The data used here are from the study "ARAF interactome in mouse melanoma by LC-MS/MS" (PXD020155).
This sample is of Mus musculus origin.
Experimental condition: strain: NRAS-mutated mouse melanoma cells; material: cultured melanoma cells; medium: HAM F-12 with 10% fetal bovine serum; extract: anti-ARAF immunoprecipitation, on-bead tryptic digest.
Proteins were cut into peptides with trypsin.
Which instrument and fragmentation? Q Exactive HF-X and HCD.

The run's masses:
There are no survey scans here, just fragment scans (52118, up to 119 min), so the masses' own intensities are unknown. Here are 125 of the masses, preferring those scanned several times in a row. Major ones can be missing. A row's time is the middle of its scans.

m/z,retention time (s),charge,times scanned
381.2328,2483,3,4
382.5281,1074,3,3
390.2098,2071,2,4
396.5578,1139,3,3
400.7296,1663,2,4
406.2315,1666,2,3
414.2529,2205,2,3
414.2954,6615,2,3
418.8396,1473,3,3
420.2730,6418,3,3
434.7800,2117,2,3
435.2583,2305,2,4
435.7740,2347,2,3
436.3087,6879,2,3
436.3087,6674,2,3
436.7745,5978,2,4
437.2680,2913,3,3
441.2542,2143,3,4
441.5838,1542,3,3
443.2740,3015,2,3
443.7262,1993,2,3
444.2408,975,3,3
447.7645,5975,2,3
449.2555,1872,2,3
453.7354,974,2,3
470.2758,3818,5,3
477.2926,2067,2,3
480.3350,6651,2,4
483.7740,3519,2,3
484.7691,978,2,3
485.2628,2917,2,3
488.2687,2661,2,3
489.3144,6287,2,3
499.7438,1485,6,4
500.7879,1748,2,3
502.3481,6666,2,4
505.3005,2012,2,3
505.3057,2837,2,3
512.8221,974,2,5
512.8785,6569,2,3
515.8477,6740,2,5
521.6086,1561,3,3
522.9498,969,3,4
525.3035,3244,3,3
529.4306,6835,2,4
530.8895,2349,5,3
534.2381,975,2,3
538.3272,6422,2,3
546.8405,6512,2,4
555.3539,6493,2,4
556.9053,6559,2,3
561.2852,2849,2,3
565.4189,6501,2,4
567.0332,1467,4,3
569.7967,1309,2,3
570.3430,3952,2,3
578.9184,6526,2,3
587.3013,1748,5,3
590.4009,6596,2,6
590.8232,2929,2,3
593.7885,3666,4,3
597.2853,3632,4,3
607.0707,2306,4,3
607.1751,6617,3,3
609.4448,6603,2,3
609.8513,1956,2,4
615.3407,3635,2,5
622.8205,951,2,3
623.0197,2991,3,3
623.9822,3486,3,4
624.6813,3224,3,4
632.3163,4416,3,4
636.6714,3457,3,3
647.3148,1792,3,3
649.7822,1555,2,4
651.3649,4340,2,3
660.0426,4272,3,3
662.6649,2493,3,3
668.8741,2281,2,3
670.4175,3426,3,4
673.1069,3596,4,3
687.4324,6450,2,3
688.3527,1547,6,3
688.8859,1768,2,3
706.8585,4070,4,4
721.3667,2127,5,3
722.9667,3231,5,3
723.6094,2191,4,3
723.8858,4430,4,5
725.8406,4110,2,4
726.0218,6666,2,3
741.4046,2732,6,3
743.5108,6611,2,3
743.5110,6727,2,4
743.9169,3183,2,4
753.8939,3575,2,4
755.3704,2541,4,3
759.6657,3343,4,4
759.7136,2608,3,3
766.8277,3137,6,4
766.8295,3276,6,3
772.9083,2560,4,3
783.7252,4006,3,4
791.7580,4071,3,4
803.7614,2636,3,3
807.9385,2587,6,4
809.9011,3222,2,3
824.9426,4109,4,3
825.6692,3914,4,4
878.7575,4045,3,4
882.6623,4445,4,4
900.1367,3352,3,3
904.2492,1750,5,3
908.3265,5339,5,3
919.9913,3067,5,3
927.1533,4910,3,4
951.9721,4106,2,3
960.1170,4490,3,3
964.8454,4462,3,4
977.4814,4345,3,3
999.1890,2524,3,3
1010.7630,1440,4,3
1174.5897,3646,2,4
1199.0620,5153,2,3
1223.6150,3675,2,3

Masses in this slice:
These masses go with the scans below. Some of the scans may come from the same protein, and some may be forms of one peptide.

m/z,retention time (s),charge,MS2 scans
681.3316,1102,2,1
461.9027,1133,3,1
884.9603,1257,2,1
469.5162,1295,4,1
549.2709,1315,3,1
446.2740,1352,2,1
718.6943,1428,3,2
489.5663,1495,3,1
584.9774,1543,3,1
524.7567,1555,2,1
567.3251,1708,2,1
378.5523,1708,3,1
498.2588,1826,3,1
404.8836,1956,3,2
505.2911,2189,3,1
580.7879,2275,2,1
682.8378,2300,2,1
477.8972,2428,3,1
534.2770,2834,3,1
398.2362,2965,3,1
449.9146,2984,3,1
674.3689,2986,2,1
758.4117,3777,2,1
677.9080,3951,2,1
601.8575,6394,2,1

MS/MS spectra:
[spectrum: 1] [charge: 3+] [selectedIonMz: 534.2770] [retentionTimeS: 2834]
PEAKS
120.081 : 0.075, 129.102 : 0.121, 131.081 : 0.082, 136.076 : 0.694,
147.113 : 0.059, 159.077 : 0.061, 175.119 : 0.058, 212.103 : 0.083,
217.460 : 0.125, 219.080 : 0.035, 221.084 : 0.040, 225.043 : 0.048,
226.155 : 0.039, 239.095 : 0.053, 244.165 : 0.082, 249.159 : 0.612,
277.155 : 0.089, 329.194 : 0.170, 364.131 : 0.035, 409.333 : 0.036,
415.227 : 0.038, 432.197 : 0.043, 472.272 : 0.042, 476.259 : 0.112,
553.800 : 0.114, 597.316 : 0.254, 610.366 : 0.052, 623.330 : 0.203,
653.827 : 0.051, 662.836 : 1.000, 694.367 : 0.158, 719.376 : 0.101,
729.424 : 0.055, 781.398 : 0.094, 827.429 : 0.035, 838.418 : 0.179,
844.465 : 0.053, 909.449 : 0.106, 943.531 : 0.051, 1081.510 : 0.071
Labelled peaks:
129.102  y1-H2O
136.076  immonium Y
147.113  y1
212.103  internal GGP
219.080  internal MS
226.155  y2-H2O
244.165  y2
249.159  a2
277.155  b2
415.227  y5
472.272  y10^2
553.800  y11^2
597.316  y12^2
653.827  y13-H2O^2
662.836  y13^2
719.376  y14^2
827.429  y9-NH3
844.465  y9
943.531  y10
First choice: YIMSYVSRVSGGGPK
Assignment confidence: 99%
Protein: Unconventional myosin-Ie (Myo1e, E9Q634)

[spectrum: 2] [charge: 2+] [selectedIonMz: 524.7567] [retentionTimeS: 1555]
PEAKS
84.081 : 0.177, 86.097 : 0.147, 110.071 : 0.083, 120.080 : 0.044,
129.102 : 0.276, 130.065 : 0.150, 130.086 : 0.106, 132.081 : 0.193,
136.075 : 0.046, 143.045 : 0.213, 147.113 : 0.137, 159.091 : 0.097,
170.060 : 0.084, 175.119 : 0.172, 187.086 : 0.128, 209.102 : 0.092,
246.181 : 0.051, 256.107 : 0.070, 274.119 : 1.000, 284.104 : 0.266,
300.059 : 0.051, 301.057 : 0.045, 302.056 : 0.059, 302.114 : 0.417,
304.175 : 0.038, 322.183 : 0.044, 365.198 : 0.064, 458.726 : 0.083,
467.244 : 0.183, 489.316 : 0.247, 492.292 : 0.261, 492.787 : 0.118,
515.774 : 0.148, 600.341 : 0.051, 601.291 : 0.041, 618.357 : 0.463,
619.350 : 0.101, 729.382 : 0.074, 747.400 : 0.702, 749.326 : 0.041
Labelled peaks:
84.081  immonium K-NH3
129.102  y1-H2O
130.086  y1-NH3
147.113  y1
159.091  immonium W
246.181  y2
274.119  a2
284.104  b2-H2O
302.114  b2
365.198  y6-H2O^2
458.726  y7-NH3^2
467.244  y7^2
489.316  y4
600.341  y5-H2O
618.357  y5
729.382  y6-H2O
747.400  y6
First choice: DWEESRVK
Assignment confidence: 99%
Protein: Unconventional myosin-Ie (Myo1e, E9Q634) (or a close relative)

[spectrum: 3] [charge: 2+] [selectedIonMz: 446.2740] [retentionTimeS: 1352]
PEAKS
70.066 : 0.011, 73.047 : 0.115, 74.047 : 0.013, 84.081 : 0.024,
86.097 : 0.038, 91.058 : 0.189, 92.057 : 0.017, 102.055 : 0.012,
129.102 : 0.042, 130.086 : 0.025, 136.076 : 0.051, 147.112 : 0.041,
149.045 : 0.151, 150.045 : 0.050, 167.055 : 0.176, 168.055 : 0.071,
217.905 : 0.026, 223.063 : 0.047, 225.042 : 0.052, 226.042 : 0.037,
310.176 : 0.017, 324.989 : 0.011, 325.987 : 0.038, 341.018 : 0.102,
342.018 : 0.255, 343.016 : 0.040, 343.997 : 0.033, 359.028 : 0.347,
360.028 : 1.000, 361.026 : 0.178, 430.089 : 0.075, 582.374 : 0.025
Labelled peaks: no ion series assigned
First choice: unknown

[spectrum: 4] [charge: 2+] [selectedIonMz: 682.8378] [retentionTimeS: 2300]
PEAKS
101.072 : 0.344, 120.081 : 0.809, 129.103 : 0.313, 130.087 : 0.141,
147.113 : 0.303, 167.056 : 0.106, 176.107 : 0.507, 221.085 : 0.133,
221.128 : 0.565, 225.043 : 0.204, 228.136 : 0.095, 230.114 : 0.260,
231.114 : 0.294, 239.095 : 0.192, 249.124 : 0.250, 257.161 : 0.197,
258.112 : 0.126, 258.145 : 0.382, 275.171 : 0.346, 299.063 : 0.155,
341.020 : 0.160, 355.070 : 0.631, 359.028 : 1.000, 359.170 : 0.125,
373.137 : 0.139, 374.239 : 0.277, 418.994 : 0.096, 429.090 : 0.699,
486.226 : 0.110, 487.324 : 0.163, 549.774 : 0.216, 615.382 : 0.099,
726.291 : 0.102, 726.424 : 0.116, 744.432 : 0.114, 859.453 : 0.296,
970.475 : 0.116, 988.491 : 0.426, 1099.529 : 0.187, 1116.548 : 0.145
Labelled peaks:
101.072  immonium Q
120.081  immonium F
129.103  y1-H2O
130.087  y1-NH3
147.113  y1
221.128  a2
228.136  internal VQ
230.114  internal TQ
231.114  b2-H2O
249.124  b2
257.161  y2-H2O
258.145  y2-NH3
275.171  y2
359.170  b3-H2O
373.137  internal QED
374.239  y3
487.324  y4
549.774  y9-H2O^2
615.382  y5
744.432  y6
859.453  y7
970.475  y8-H2O
988.491  y8
1099.529  y9-NH3
1116.548  y9
First choice: FTQEDEQLVQK
Assignment confidence: 99%
Protein: NFX1-type zinc finger-containing protein 1 (Znfx1, Q8R151)

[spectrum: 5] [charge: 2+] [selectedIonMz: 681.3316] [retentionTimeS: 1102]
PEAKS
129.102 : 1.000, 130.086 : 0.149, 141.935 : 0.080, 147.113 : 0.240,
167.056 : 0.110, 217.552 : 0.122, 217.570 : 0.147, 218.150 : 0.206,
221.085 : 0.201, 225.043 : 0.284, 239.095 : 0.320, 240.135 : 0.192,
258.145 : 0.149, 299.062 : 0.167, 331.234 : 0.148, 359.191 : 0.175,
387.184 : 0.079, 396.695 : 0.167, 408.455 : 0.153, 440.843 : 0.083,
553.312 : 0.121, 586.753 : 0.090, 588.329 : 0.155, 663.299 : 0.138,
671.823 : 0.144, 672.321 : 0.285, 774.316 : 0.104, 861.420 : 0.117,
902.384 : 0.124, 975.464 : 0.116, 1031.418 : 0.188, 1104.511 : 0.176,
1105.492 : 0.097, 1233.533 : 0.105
Labelled peaks:
129.102  y1-H2O
130.086  y1-NH3
147.113  y1
218.150  y2
240.135  b2-H2O
258.145  b2
331.234  y3
359.191  a3
387.184  b3
588.329  y5
672.321  p-H2O^2
774.316  b7
861.420  y8
902.384  b8
975.464  y9
1031.418  b9
1104.511  y10
1233.533  y11
First choice: KEENGTDQELAK
Assignment confidence: 99%
Protein: NFX1-type zinc finger-containing protein 1 (Znfx1, Q8R151)

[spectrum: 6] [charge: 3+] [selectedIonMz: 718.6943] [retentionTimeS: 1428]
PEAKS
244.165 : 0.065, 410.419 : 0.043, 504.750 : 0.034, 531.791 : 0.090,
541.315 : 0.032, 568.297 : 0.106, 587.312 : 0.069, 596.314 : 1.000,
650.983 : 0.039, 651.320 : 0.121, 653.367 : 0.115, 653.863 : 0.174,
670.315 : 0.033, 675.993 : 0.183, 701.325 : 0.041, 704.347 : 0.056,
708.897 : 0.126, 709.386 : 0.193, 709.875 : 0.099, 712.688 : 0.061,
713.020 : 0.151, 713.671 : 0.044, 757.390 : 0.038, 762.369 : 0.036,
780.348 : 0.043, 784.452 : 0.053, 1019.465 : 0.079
Labelled peaks: no ion series assigned
First choice: unknown

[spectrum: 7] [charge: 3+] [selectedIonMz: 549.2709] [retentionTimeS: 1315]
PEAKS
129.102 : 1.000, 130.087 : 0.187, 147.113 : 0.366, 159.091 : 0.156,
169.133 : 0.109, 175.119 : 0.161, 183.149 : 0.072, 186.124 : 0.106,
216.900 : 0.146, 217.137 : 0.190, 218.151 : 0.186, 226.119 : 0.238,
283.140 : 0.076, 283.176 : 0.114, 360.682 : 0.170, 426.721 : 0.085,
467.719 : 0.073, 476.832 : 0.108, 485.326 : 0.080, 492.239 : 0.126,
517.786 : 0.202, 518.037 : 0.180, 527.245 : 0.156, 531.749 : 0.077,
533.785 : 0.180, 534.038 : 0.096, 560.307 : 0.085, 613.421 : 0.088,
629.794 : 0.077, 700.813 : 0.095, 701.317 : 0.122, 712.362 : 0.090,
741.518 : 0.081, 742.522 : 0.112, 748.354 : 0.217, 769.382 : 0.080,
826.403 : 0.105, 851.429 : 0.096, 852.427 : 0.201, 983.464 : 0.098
Labelled peaks:
129.102  y1-H2O
130.087  y1-NH3
147.113  y1
159.091  immonium W
467.719  b7^2
531.749  b8^2
700.813  b11^2
701.317  b11^2 13C
748.354  b6
First choice: GAYRYHWQSHNVK
Assignment confidence: 90%
Protein: Unconventional myosin-Ie (Myo1e, E9Q634)

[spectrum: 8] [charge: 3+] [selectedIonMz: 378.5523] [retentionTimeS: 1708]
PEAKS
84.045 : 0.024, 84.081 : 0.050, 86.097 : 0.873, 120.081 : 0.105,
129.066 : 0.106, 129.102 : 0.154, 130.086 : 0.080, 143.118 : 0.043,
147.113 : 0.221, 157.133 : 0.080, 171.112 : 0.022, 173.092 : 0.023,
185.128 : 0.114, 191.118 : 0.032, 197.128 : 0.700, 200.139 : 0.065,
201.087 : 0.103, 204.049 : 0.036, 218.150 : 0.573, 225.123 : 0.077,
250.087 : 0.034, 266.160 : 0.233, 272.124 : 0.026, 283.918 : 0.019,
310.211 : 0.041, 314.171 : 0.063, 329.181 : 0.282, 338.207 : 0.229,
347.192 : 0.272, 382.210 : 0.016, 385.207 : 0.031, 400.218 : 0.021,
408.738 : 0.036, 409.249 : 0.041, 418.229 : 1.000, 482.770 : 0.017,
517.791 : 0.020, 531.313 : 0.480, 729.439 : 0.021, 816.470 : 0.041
Labelled peaks:
84.045  immonium Q-NH3
84.081  immonium K-NH3
120.081  immonium F
129.102  y1-H2O
130.086  y1-NH3
143.118  a2
147.113  y1
171.112  b2
408.738  y8^2
517.791  y10^2
729.439  y7
816.470  y8
First choice: VAFSVARAGQK
Assignment confidence: 90%
Protein: Large ribosomal subunit protein uL3 (Rpl3, P27659)

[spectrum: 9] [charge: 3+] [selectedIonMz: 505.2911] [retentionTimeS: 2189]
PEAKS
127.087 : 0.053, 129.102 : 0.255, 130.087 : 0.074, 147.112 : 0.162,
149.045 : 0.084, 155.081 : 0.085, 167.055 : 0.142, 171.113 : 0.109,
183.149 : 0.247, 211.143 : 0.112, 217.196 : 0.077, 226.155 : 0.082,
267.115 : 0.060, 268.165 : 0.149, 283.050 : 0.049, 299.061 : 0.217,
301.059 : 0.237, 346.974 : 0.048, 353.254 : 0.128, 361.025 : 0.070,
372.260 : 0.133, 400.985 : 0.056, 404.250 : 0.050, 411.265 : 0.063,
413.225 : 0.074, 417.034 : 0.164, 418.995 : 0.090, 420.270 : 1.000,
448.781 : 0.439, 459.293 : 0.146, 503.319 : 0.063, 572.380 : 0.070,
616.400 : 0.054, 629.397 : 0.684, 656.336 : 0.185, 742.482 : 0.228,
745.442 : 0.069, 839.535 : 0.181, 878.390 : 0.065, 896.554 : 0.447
Labelled peaks:
129.102  y1-H2O
130.087  y1-NH3
147.112  y1
404.250  y3
503.319  y4
616.400  y5
656.336  b5
745.442  y6
First choice: QRLEEIEIVKEK
Assignment confidence: 90%
Protein: NFX1-type zinc finger-containing protein 1 (Znfx1, Q8R151)
Probable second peptide in the scan: IGPLGLSPKK [z=2] - b2 171.113, b3 268.165, y3 372.260, y4 459.293, y5 572.380, y6 629.397, y7 742.482, y8 839.535, y9 896.554

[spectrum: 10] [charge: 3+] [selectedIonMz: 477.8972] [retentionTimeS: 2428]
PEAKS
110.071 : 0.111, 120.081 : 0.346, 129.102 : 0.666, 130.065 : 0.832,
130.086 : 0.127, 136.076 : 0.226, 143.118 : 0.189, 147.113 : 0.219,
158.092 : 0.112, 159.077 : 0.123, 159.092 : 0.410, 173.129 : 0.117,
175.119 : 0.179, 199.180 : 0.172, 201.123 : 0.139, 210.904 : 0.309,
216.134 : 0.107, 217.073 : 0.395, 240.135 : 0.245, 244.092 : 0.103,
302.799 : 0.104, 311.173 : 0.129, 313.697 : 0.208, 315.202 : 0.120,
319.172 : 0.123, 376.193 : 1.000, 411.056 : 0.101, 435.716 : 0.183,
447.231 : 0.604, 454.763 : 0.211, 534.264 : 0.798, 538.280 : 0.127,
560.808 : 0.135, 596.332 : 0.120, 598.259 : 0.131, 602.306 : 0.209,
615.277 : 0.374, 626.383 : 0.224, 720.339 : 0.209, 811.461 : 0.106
Labelled peaks:
158.092  y1-NH3
159.077  internal SA
159.092  immonium W
175.119  y1
240.135  b2-H2O
244.092  internal EN
319.172  y3
376.193  y4
447.231  y5
534.264  y6
598.259  b5-NH3
720.339  y7
First choice: KENWGPWSAGGSR
Assignment confidence: 99%
Protein: Unconventional myosin-Ie (Myo1e, E9Q634)

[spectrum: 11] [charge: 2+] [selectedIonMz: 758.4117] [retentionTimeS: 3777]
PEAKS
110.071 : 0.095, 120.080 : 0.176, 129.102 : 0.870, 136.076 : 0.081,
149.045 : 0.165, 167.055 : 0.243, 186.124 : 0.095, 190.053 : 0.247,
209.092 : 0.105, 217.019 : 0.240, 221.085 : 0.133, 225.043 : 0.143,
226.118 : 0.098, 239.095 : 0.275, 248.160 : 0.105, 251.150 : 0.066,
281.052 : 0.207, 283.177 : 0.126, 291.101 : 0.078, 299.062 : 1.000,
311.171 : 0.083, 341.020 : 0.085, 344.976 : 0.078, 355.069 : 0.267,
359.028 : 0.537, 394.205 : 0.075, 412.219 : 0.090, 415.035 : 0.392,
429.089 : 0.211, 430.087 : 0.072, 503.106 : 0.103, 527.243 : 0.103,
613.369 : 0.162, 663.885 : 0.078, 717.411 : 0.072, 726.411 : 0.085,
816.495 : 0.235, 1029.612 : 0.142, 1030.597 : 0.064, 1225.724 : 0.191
Labelled peaks:
129.102  y1-H2O
190.053  b1
248.160  y2
291.101  b2
613.369  y11^2
663.885  y12^2
726.411  p-CH4SO^2
816.495  y7
1029.612  y9
1225.724  y11
First choice: [Acetyl]-M[Oxidation]TPVNVALIRDTK
Assignment confidence: 90%
Protein: Muscleblind-like protein 3 (Mbnl3, Q8R003)

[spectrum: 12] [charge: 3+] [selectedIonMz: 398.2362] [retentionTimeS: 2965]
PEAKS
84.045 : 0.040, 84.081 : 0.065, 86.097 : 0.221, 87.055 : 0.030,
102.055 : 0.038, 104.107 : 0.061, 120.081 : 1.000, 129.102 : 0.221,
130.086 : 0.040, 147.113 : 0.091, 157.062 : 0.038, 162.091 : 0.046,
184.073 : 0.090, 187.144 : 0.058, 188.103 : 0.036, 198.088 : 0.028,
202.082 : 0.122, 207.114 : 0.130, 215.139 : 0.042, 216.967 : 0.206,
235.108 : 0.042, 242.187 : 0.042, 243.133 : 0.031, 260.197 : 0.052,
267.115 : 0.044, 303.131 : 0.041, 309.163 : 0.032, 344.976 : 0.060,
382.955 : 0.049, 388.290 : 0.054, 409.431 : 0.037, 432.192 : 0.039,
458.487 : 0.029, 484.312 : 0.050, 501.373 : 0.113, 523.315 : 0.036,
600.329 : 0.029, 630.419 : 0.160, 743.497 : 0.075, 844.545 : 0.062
Labelled peaks:
84.045  immonium E-H2O
84.081  immonium K-NH3
86.097  immonium L/I
87.055  immonium N
102.055  immonium E
120.081  immonium F
129.102  y1-H2O
130.086  y1-NH3
147.113  y1
184.073  internal SN-H2O
187.144  internal TL-CO
202.082  internal SN
207.114  a2
215.139  internal TL
235.108  b2
242.187  y2-H2O
243.133  internal LE
260.197  y2
303.131  internal SNT
388.290  y3
432.192  b4-H2O
484.312  internal LELK
501.373  y4
523.315  y9^2
630.419  y5
743.497  y6
844.545  y7
First choice: FSNTLELKLK
Assignment confidence: 99%
Protein: Unconventional myosin-Ie (Myo1e, E9Q634)

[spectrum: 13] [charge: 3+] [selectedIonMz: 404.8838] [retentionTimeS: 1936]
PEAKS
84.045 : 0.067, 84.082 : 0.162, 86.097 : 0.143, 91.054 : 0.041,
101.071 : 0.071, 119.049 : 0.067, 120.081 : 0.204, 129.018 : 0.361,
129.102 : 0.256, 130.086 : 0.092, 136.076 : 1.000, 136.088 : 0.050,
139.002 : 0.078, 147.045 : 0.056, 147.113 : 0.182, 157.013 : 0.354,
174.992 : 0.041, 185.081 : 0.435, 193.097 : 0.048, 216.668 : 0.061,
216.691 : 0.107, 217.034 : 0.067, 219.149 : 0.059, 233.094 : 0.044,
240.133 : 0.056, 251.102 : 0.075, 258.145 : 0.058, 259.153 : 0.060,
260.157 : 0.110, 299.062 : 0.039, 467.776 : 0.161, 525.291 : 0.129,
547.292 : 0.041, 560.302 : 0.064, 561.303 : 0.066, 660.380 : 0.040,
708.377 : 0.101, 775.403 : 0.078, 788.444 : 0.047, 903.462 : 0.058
Labelled peaks:
84.045  immonium Q-NH3
84.082  immonium K-NH3
86.097  immonium L/I
101.071  immonium Q
129.102  y1-H2O
130.086  y1-NH3
136.076  immonium Y
147.113  y1
251.102  a2
258.145  y2-NH3
467.776  y8^2
525.291  y9^2
First choice: YDGYARVIQK
Assignment confidence: 90%
Protein: Unconventional myosin-Ie (Myo1e, E9Q634)

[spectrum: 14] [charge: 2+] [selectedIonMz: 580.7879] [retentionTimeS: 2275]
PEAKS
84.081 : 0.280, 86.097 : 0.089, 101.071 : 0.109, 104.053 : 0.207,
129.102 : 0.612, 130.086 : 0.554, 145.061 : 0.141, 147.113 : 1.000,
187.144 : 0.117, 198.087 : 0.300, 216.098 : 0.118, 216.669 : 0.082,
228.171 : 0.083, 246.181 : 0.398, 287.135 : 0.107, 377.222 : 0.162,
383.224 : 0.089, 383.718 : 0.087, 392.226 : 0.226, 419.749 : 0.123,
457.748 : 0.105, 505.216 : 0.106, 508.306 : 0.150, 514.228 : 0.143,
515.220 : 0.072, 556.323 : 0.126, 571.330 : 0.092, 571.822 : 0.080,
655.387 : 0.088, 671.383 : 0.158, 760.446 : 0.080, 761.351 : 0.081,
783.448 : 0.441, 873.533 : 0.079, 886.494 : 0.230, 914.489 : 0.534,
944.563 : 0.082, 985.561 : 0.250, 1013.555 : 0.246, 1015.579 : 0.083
Labelled peaks:
101.071  immonium Q
761.351  y6
First choice: TAQVESSWPR
Assignment confidence: 60%
Runners-up: something unlisted, 40%
Protein: Pleckstrin homology domain-containing family G member 3 (Plekhg3, Q4VAC9), if the peptide is right

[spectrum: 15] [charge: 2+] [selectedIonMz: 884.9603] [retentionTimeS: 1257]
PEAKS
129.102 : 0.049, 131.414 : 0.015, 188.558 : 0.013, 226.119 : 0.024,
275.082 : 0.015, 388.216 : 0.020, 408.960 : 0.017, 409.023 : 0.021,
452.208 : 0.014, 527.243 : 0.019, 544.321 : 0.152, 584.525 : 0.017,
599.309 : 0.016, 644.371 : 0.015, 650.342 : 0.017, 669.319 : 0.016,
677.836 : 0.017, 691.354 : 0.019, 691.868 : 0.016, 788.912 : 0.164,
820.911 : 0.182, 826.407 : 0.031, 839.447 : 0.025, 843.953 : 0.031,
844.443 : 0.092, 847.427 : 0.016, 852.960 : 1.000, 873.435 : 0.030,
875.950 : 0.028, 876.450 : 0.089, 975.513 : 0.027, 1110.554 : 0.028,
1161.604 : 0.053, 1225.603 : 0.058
Labelled peaks:
129.102  y1-H2O
388.216  y4
544.321  y5
691.354  b12^2
852.960  p-CH4SO^2
875.950  p-H2O^2
876.450  p-NH3^2
1110.554  b10
1161.604  b11-CH4SO
1225.603  b11
First choice: AGM[Oxidation]THIVREVDRPGSK
Assignment confidence: 60%
Runners-up: something unlisted, 40%
Protein: Large ribosomal subunit protein uL3 (Rpl3, P27659), if the peptide is right

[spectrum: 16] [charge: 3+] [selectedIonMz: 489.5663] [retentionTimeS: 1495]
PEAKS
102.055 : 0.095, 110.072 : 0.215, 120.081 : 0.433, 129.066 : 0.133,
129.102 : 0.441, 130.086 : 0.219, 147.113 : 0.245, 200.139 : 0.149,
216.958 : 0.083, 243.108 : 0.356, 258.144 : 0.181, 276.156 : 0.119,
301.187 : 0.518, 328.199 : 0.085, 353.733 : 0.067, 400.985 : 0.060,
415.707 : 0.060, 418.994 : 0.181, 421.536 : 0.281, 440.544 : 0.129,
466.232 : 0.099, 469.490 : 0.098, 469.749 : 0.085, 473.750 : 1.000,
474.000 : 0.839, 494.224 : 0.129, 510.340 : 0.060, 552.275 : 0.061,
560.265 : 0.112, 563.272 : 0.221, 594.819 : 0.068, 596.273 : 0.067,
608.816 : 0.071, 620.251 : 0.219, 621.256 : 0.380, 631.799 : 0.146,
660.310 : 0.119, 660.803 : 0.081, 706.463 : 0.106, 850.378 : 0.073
Labelled peaks:
102.055  immonium E
110.072  immonium H
120.081  immonium F
129.102  y1-H2O
130.086  y1-NH3
147.113  y1
258.144  y2-H2O
276.156  y2
415.707  b7^2
421.536  y10^3
440.544  y11^3
466.232  b8^2
563.272  y9^2
596.273  b10^2
631.799  y10^2
660.310  y11^2
First choice: FGHGRFQTMEEK
Assignment confidence: 99%
Protein: Large ribosomal subunit protein uL3 (Rpl3, P27659)

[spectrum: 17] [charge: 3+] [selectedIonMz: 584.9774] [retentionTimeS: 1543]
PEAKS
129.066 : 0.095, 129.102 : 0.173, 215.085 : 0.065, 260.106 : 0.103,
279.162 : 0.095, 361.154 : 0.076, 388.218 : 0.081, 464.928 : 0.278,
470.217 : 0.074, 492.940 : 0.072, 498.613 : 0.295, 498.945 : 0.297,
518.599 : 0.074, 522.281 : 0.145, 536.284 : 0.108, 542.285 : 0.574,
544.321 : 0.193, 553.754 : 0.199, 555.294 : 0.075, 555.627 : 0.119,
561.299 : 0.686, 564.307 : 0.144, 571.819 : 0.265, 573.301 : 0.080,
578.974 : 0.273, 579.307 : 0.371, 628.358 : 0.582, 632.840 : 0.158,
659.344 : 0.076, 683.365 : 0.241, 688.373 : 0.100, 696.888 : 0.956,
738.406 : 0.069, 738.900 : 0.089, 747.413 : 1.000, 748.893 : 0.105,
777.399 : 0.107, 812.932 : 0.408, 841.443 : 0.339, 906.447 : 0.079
Labelled peaks:
129.066  b2
129.102  y1-H2O
260.106  b3
361.154  b4
388.218  y4
498.613  y13^3
498.945  y13^3 13C
522.281  y9^2
544.321  y5
561.299  y15^3
571.819  y10^2
578.974  p-H2O^3
579.307  p-NH3^3
628.358  y11^2
659.344  y6
688.373  y12-NH3^2
696.888  y12^2
738.406  y13-H2O^2
738.900  y13-NH3^2
747.413  y13^2
812.932  y14^2
841.443  y15^2
First choice: AGMTHIVREVDRPGSK
Assignment confidence: 99%
Protein: Large ribosomal subunit protein uL3 (Rpl3, P27659)

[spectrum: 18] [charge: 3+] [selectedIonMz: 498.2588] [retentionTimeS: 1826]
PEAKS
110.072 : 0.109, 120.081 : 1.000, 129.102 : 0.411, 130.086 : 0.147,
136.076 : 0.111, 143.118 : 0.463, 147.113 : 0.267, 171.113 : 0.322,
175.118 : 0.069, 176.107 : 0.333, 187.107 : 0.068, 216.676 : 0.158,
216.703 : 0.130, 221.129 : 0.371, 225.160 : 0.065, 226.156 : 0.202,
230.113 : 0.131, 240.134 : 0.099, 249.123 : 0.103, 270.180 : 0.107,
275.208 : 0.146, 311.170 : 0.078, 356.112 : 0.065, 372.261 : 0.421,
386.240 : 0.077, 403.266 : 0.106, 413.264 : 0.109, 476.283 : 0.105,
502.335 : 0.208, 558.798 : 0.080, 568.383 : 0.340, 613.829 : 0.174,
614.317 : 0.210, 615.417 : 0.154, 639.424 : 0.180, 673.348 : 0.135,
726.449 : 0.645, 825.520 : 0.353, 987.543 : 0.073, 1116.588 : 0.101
Relative to scan 4, the neutral mass is about 128.09 Da heavier. Shared peaks include that scan's b2 and y1. Shifted by that mass: that scan's y2 to 403.266 (y3 here), y3 to 502.335 (y4 here), y4 to 615.417 (y5 here), y7 to 987.543 (y8 here), y8 to 1116.588 (y9 here).
Labelled peaks:
120.081  immonium F
129.102  y1-H2O
130.086  y1-NH3
147.113  y1
221.129  a2
230.113  internal TQ
249.123  b2
275.208  y2
386.240  y3-NH3
403.266  y3
502.335  y4
558.798  y9^2
614.317  y10-NH3^2
615.417  y5
673.348  y11^2
726.449  y6-NH3
987.543  y8
1116.588  y9
First choice: FTQEDEQLVQKK
Assignment confidence: 99%
Protein: NFX1-type zinc finger-containing protein 1 (Znfx1, Q8R151)

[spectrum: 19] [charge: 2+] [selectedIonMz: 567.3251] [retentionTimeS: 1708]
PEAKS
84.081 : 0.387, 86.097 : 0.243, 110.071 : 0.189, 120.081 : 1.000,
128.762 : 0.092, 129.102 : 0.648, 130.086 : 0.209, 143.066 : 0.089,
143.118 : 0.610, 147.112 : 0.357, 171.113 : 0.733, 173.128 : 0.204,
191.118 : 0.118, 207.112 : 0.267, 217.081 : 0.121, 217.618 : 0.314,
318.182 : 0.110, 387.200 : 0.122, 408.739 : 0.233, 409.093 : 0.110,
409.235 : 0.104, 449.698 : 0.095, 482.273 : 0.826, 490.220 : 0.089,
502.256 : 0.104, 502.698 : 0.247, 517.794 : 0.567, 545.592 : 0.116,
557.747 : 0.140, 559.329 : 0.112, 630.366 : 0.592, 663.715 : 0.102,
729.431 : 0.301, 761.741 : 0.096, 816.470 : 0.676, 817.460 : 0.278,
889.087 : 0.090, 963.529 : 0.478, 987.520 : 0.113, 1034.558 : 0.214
Same neutral mass as scan 8, at another charge and at about the same time. The peaks in common include that scan's b2, y1, y7, y8, y8^2 and y10^2.
Labelled peaks:
84.081  immonium K-NH3
120.081  immonium F
129.102  y1-H2O
130.086  y1-NH3
143.118  a2
147.112  y1
171.113  b2
318.182  b3
387.200  b4-H2O
408.739  y8^2
482.273  y9^2
517.794  y10^2
559.329  y5
630.366  y6
729.431  y7
816.470  y8
963.529  y9
987.520  b10
1034.558  y10
First choice: VAFSVARAGQK
Assignment confidence: 99%
Protein: Large ribosomal subunit protein uL3 (Rpl3, P27659)

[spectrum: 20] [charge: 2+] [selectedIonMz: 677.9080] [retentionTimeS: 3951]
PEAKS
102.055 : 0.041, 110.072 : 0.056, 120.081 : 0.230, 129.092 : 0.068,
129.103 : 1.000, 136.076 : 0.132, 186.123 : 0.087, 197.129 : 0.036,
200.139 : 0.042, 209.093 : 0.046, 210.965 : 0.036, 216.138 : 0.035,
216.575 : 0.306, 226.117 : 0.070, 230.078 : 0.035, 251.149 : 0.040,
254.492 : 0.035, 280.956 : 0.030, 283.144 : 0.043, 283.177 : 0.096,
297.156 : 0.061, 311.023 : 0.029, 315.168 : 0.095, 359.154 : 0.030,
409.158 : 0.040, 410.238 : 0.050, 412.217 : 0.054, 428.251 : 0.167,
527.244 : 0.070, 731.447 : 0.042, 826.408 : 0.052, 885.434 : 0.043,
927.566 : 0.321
Labelled peaks:
120.081  immonium F
129.103  y1-H2O
226.117  internal AGP
297.156  b3-H2O
315.168  b3
410.238  b4-H2O
428.251  b4
731.447  y7
927.566  y9
First choice: DAKIPVAGPFLVK
Assignment confidence: 90%
Protein: Insulin-like growth factor 2 mRNA-binding protein 3 (Igf2bp3, Q9CPN8)

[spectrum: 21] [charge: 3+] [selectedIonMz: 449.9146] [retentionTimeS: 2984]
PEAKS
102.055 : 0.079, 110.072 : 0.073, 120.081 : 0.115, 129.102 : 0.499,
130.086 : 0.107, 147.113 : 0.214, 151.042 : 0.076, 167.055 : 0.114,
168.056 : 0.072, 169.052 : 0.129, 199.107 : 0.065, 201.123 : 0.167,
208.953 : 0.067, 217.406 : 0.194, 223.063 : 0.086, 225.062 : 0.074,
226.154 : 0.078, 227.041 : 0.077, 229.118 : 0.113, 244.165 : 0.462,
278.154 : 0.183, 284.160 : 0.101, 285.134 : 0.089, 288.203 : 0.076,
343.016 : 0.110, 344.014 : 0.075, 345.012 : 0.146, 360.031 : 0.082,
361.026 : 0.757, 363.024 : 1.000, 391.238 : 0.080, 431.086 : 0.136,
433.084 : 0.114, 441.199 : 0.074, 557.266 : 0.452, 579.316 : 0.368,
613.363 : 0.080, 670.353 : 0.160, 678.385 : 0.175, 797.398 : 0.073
Labelled peaks:
120.081  b2-H2O^2
129.102  y1-H2O
130.086  y1-NH3
147.113  y1
278.154  y2
391.238  y3
557.266  b5
579.316  y5
670.353  b6
678.385  y6
First choice: KQANDLVSTLMK
Assignment confidence: 99%
Protein: Unconventional myosin-Ie (Myo1e, E9Q634)

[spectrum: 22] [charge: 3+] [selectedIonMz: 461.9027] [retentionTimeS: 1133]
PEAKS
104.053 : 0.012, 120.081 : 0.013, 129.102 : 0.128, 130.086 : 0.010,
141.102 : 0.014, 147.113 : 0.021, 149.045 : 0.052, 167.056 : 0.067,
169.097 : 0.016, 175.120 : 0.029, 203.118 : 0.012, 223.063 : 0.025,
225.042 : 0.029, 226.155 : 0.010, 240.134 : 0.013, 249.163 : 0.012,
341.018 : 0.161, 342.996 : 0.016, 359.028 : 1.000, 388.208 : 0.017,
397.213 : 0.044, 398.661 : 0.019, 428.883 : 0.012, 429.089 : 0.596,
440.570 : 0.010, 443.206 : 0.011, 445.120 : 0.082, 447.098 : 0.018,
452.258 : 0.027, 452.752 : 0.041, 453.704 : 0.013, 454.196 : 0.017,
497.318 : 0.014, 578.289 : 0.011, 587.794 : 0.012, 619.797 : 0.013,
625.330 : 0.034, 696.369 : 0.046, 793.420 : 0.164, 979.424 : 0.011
Labelled peaks:
104.053  immonium M
120.081  b2-H2O^2
129.102  y1-H2O
130.086  y1-NH3
147.113  y1
240.134  b2-NH3
440.570  p-CH4SO^3
443.206  y7^2
578.289  y5-CH4SO
619.797  y10-NH3^2
First choice: KQLEKDFNSM[Oxidation]K
Assignment confidence: 60%
Runners-up: something unlisted, 40%
Protein: Large ribosomal subunit protein uL3 (Rpl3, P27659), if the peptide is right

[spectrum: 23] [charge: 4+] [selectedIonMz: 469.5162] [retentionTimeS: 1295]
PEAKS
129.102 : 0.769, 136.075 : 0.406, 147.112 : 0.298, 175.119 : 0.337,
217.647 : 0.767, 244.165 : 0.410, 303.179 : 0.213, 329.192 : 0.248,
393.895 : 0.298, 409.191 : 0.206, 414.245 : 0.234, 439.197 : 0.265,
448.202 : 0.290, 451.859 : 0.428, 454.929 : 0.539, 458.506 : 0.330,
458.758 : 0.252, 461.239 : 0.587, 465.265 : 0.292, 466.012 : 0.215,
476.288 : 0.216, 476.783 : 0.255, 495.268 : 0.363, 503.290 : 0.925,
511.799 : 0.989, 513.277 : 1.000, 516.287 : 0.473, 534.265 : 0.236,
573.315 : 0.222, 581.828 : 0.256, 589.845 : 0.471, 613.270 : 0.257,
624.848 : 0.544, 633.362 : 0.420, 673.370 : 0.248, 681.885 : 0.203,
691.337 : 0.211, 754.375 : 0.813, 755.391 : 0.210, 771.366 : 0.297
Labelled peaks:
175.119  y1
329.192  b3
414.245  y4
454.929  y14^3
465.265  p-NH3^4
476.288  y9^2
495.268  b5-H2O
503.290  y10-NH3^2
511.799  y10^2
513.277  b5
516.287  y16^3
589.845  y12^2
624.848  y13-NH3^2
633.362  y13^2
673.370  y14-NH3^2
681.885  y14^2
754.375  b8
First choice: ARTPSPSGVAAGRPRPAAR
Assignment confidence: 99%
Protein: Protein-lysine 6-oxidase (Lox, P28301)

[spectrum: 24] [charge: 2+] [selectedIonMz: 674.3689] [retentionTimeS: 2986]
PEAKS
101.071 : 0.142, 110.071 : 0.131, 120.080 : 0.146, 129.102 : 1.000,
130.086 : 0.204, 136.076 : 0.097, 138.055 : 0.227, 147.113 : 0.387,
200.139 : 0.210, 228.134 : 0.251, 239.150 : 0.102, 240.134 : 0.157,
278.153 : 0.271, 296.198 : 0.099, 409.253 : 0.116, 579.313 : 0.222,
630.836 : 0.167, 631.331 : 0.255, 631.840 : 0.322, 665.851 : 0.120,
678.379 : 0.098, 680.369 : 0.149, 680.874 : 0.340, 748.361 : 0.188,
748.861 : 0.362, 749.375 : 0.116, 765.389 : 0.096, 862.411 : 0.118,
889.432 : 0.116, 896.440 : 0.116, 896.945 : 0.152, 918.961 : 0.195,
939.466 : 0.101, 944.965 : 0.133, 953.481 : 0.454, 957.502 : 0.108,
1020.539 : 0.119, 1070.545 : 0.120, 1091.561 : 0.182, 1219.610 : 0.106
Same neutral mass as scan 21, in a different charge state and at about the same time. The peaks in common include that scan's y1, y2, y5 and y6.
Labelled peaks:
101.071  immonium Q
129.102  y1-H2O
130.086  y1-NH3
147.113  y1
239.150  b2-H2O
240.134  b2-NH3
278.153  y2
579.313  y5
665.851  p-NH3^2
678.379  y6
957.502  b9
1020.539  y9
1091.561  y10
First choice: KQANDLVSTLMK
Assignment confidence: 99%
Protein: Unconventional myosin-Ie (Myo1e, E9Q634)

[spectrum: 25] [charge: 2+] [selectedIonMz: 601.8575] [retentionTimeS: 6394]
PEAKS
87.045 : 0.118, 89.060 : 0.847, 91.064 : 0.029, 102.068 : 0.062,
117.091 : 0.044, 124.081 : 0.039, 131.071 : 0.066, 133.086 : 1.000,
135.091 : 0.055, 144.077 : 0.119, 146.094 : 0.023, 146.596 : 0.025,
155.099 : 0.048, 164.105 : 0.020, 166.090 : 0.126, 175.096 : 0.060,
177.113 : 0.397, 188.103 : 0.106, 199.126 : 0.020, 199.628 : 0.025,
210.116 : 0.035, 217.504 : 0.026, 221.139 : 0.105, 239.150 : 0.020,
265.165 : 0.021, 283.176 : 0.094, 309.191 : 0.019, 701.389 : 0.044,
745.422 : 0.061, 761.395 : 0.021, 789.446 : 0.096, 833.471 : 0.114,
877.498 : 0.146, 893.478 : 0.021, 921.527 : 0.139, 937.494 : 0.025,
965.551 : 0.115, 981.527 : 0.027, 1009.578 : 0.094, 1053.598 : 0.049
Labelled peaks: no ion series assigned
First choice: unknown

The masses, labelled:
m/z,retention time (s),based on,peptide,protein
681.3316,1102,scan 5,KEENGTDQELAK,Znfx1
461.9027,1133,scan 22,KQLEKDFNSM[Oxidation]K (uncertain),"Rpl3, if the peptide is right"
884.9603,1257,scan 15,AGM[Oxidation]THIVREVDRPGSK (uncertain),"Rpl3, if the peptide is right"
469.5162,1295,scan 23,ARTPSPSGVAAGRPRPAAR,Lox
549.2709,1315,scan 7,GAYRYHWQSHNVK,Myo1e
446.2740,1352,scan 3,unknown,-
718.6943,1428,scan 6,unknown,-
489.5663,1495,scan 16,FGHGRFQTMEEK,Rpl3
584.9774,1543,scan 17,AGMTHIVREVDRPGSK,Rpl3
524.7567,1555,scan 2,DWEESRVK,Myo1e (or a close relative)
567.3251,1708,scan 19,VAFSVARAGQK,Rpl3
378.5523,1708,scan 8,VAFSVARAGQK,Rpl3
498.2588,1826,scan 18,FTQEDEQLVQKK,Znfx1
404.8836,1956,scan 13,YDGYARVIQK,Myo1e
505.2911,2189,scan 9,QRLEEIEIVKEK,Znfx1
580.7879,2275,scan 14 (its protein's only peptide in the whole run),TAQVESSWPR (uncertain),"Plekhg3, if the peptide is right (rests on one peptide)"
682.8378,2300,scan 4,FTQEDEQLVQK,Znfx1
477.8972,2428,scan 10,KENWGPWSAGGSR,Myo1e
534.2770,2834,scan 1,YIMSYVSRVSGGGPK,Myo1e
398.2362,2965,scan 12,FSNTLELKLK,Myo1e
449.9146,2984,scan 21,KQANDLVSTLMK,Myo1e
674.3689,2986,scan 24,KQANDLVSTLMK,Myo1e
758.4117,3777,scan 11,[Acetyl]-M[Oxidation]TPVNVALIRDTK,Mbnl3
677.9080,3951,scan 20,DAKIPVAGPFLVK,Igf2bp3
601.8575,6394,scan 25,unknown,-

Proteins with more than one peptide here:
- Scans 1, 2, 7, 10, 12, 13, 21 and 24: 7 peptides of Unconventional myosin-Ie (Myo1e, E9Q634). These scans cover residues 5-17, 124-138, 567-578, 597-604, 695-704 and 873-895 of its 1107 residues. 1 of the peptides could also come from a close relative.
- Scans 4, 5, 9 and 18: 4 peptides of NFX1-type zinc finger-containing protein 1 (Znfx1, Q8R151). These scans cover residues 844-855, 1630-1641 and 1792-1803 of its 1909 residues.
- Scans 8, 16, 17 and 19: 3 peptides of Large ribosomal subunit protein uL3 (Rpl3, P27659). These scans cover residues 51-66, 262-272 and 374-385 of its 403 residues. Scans 15 and 22 may belong here too.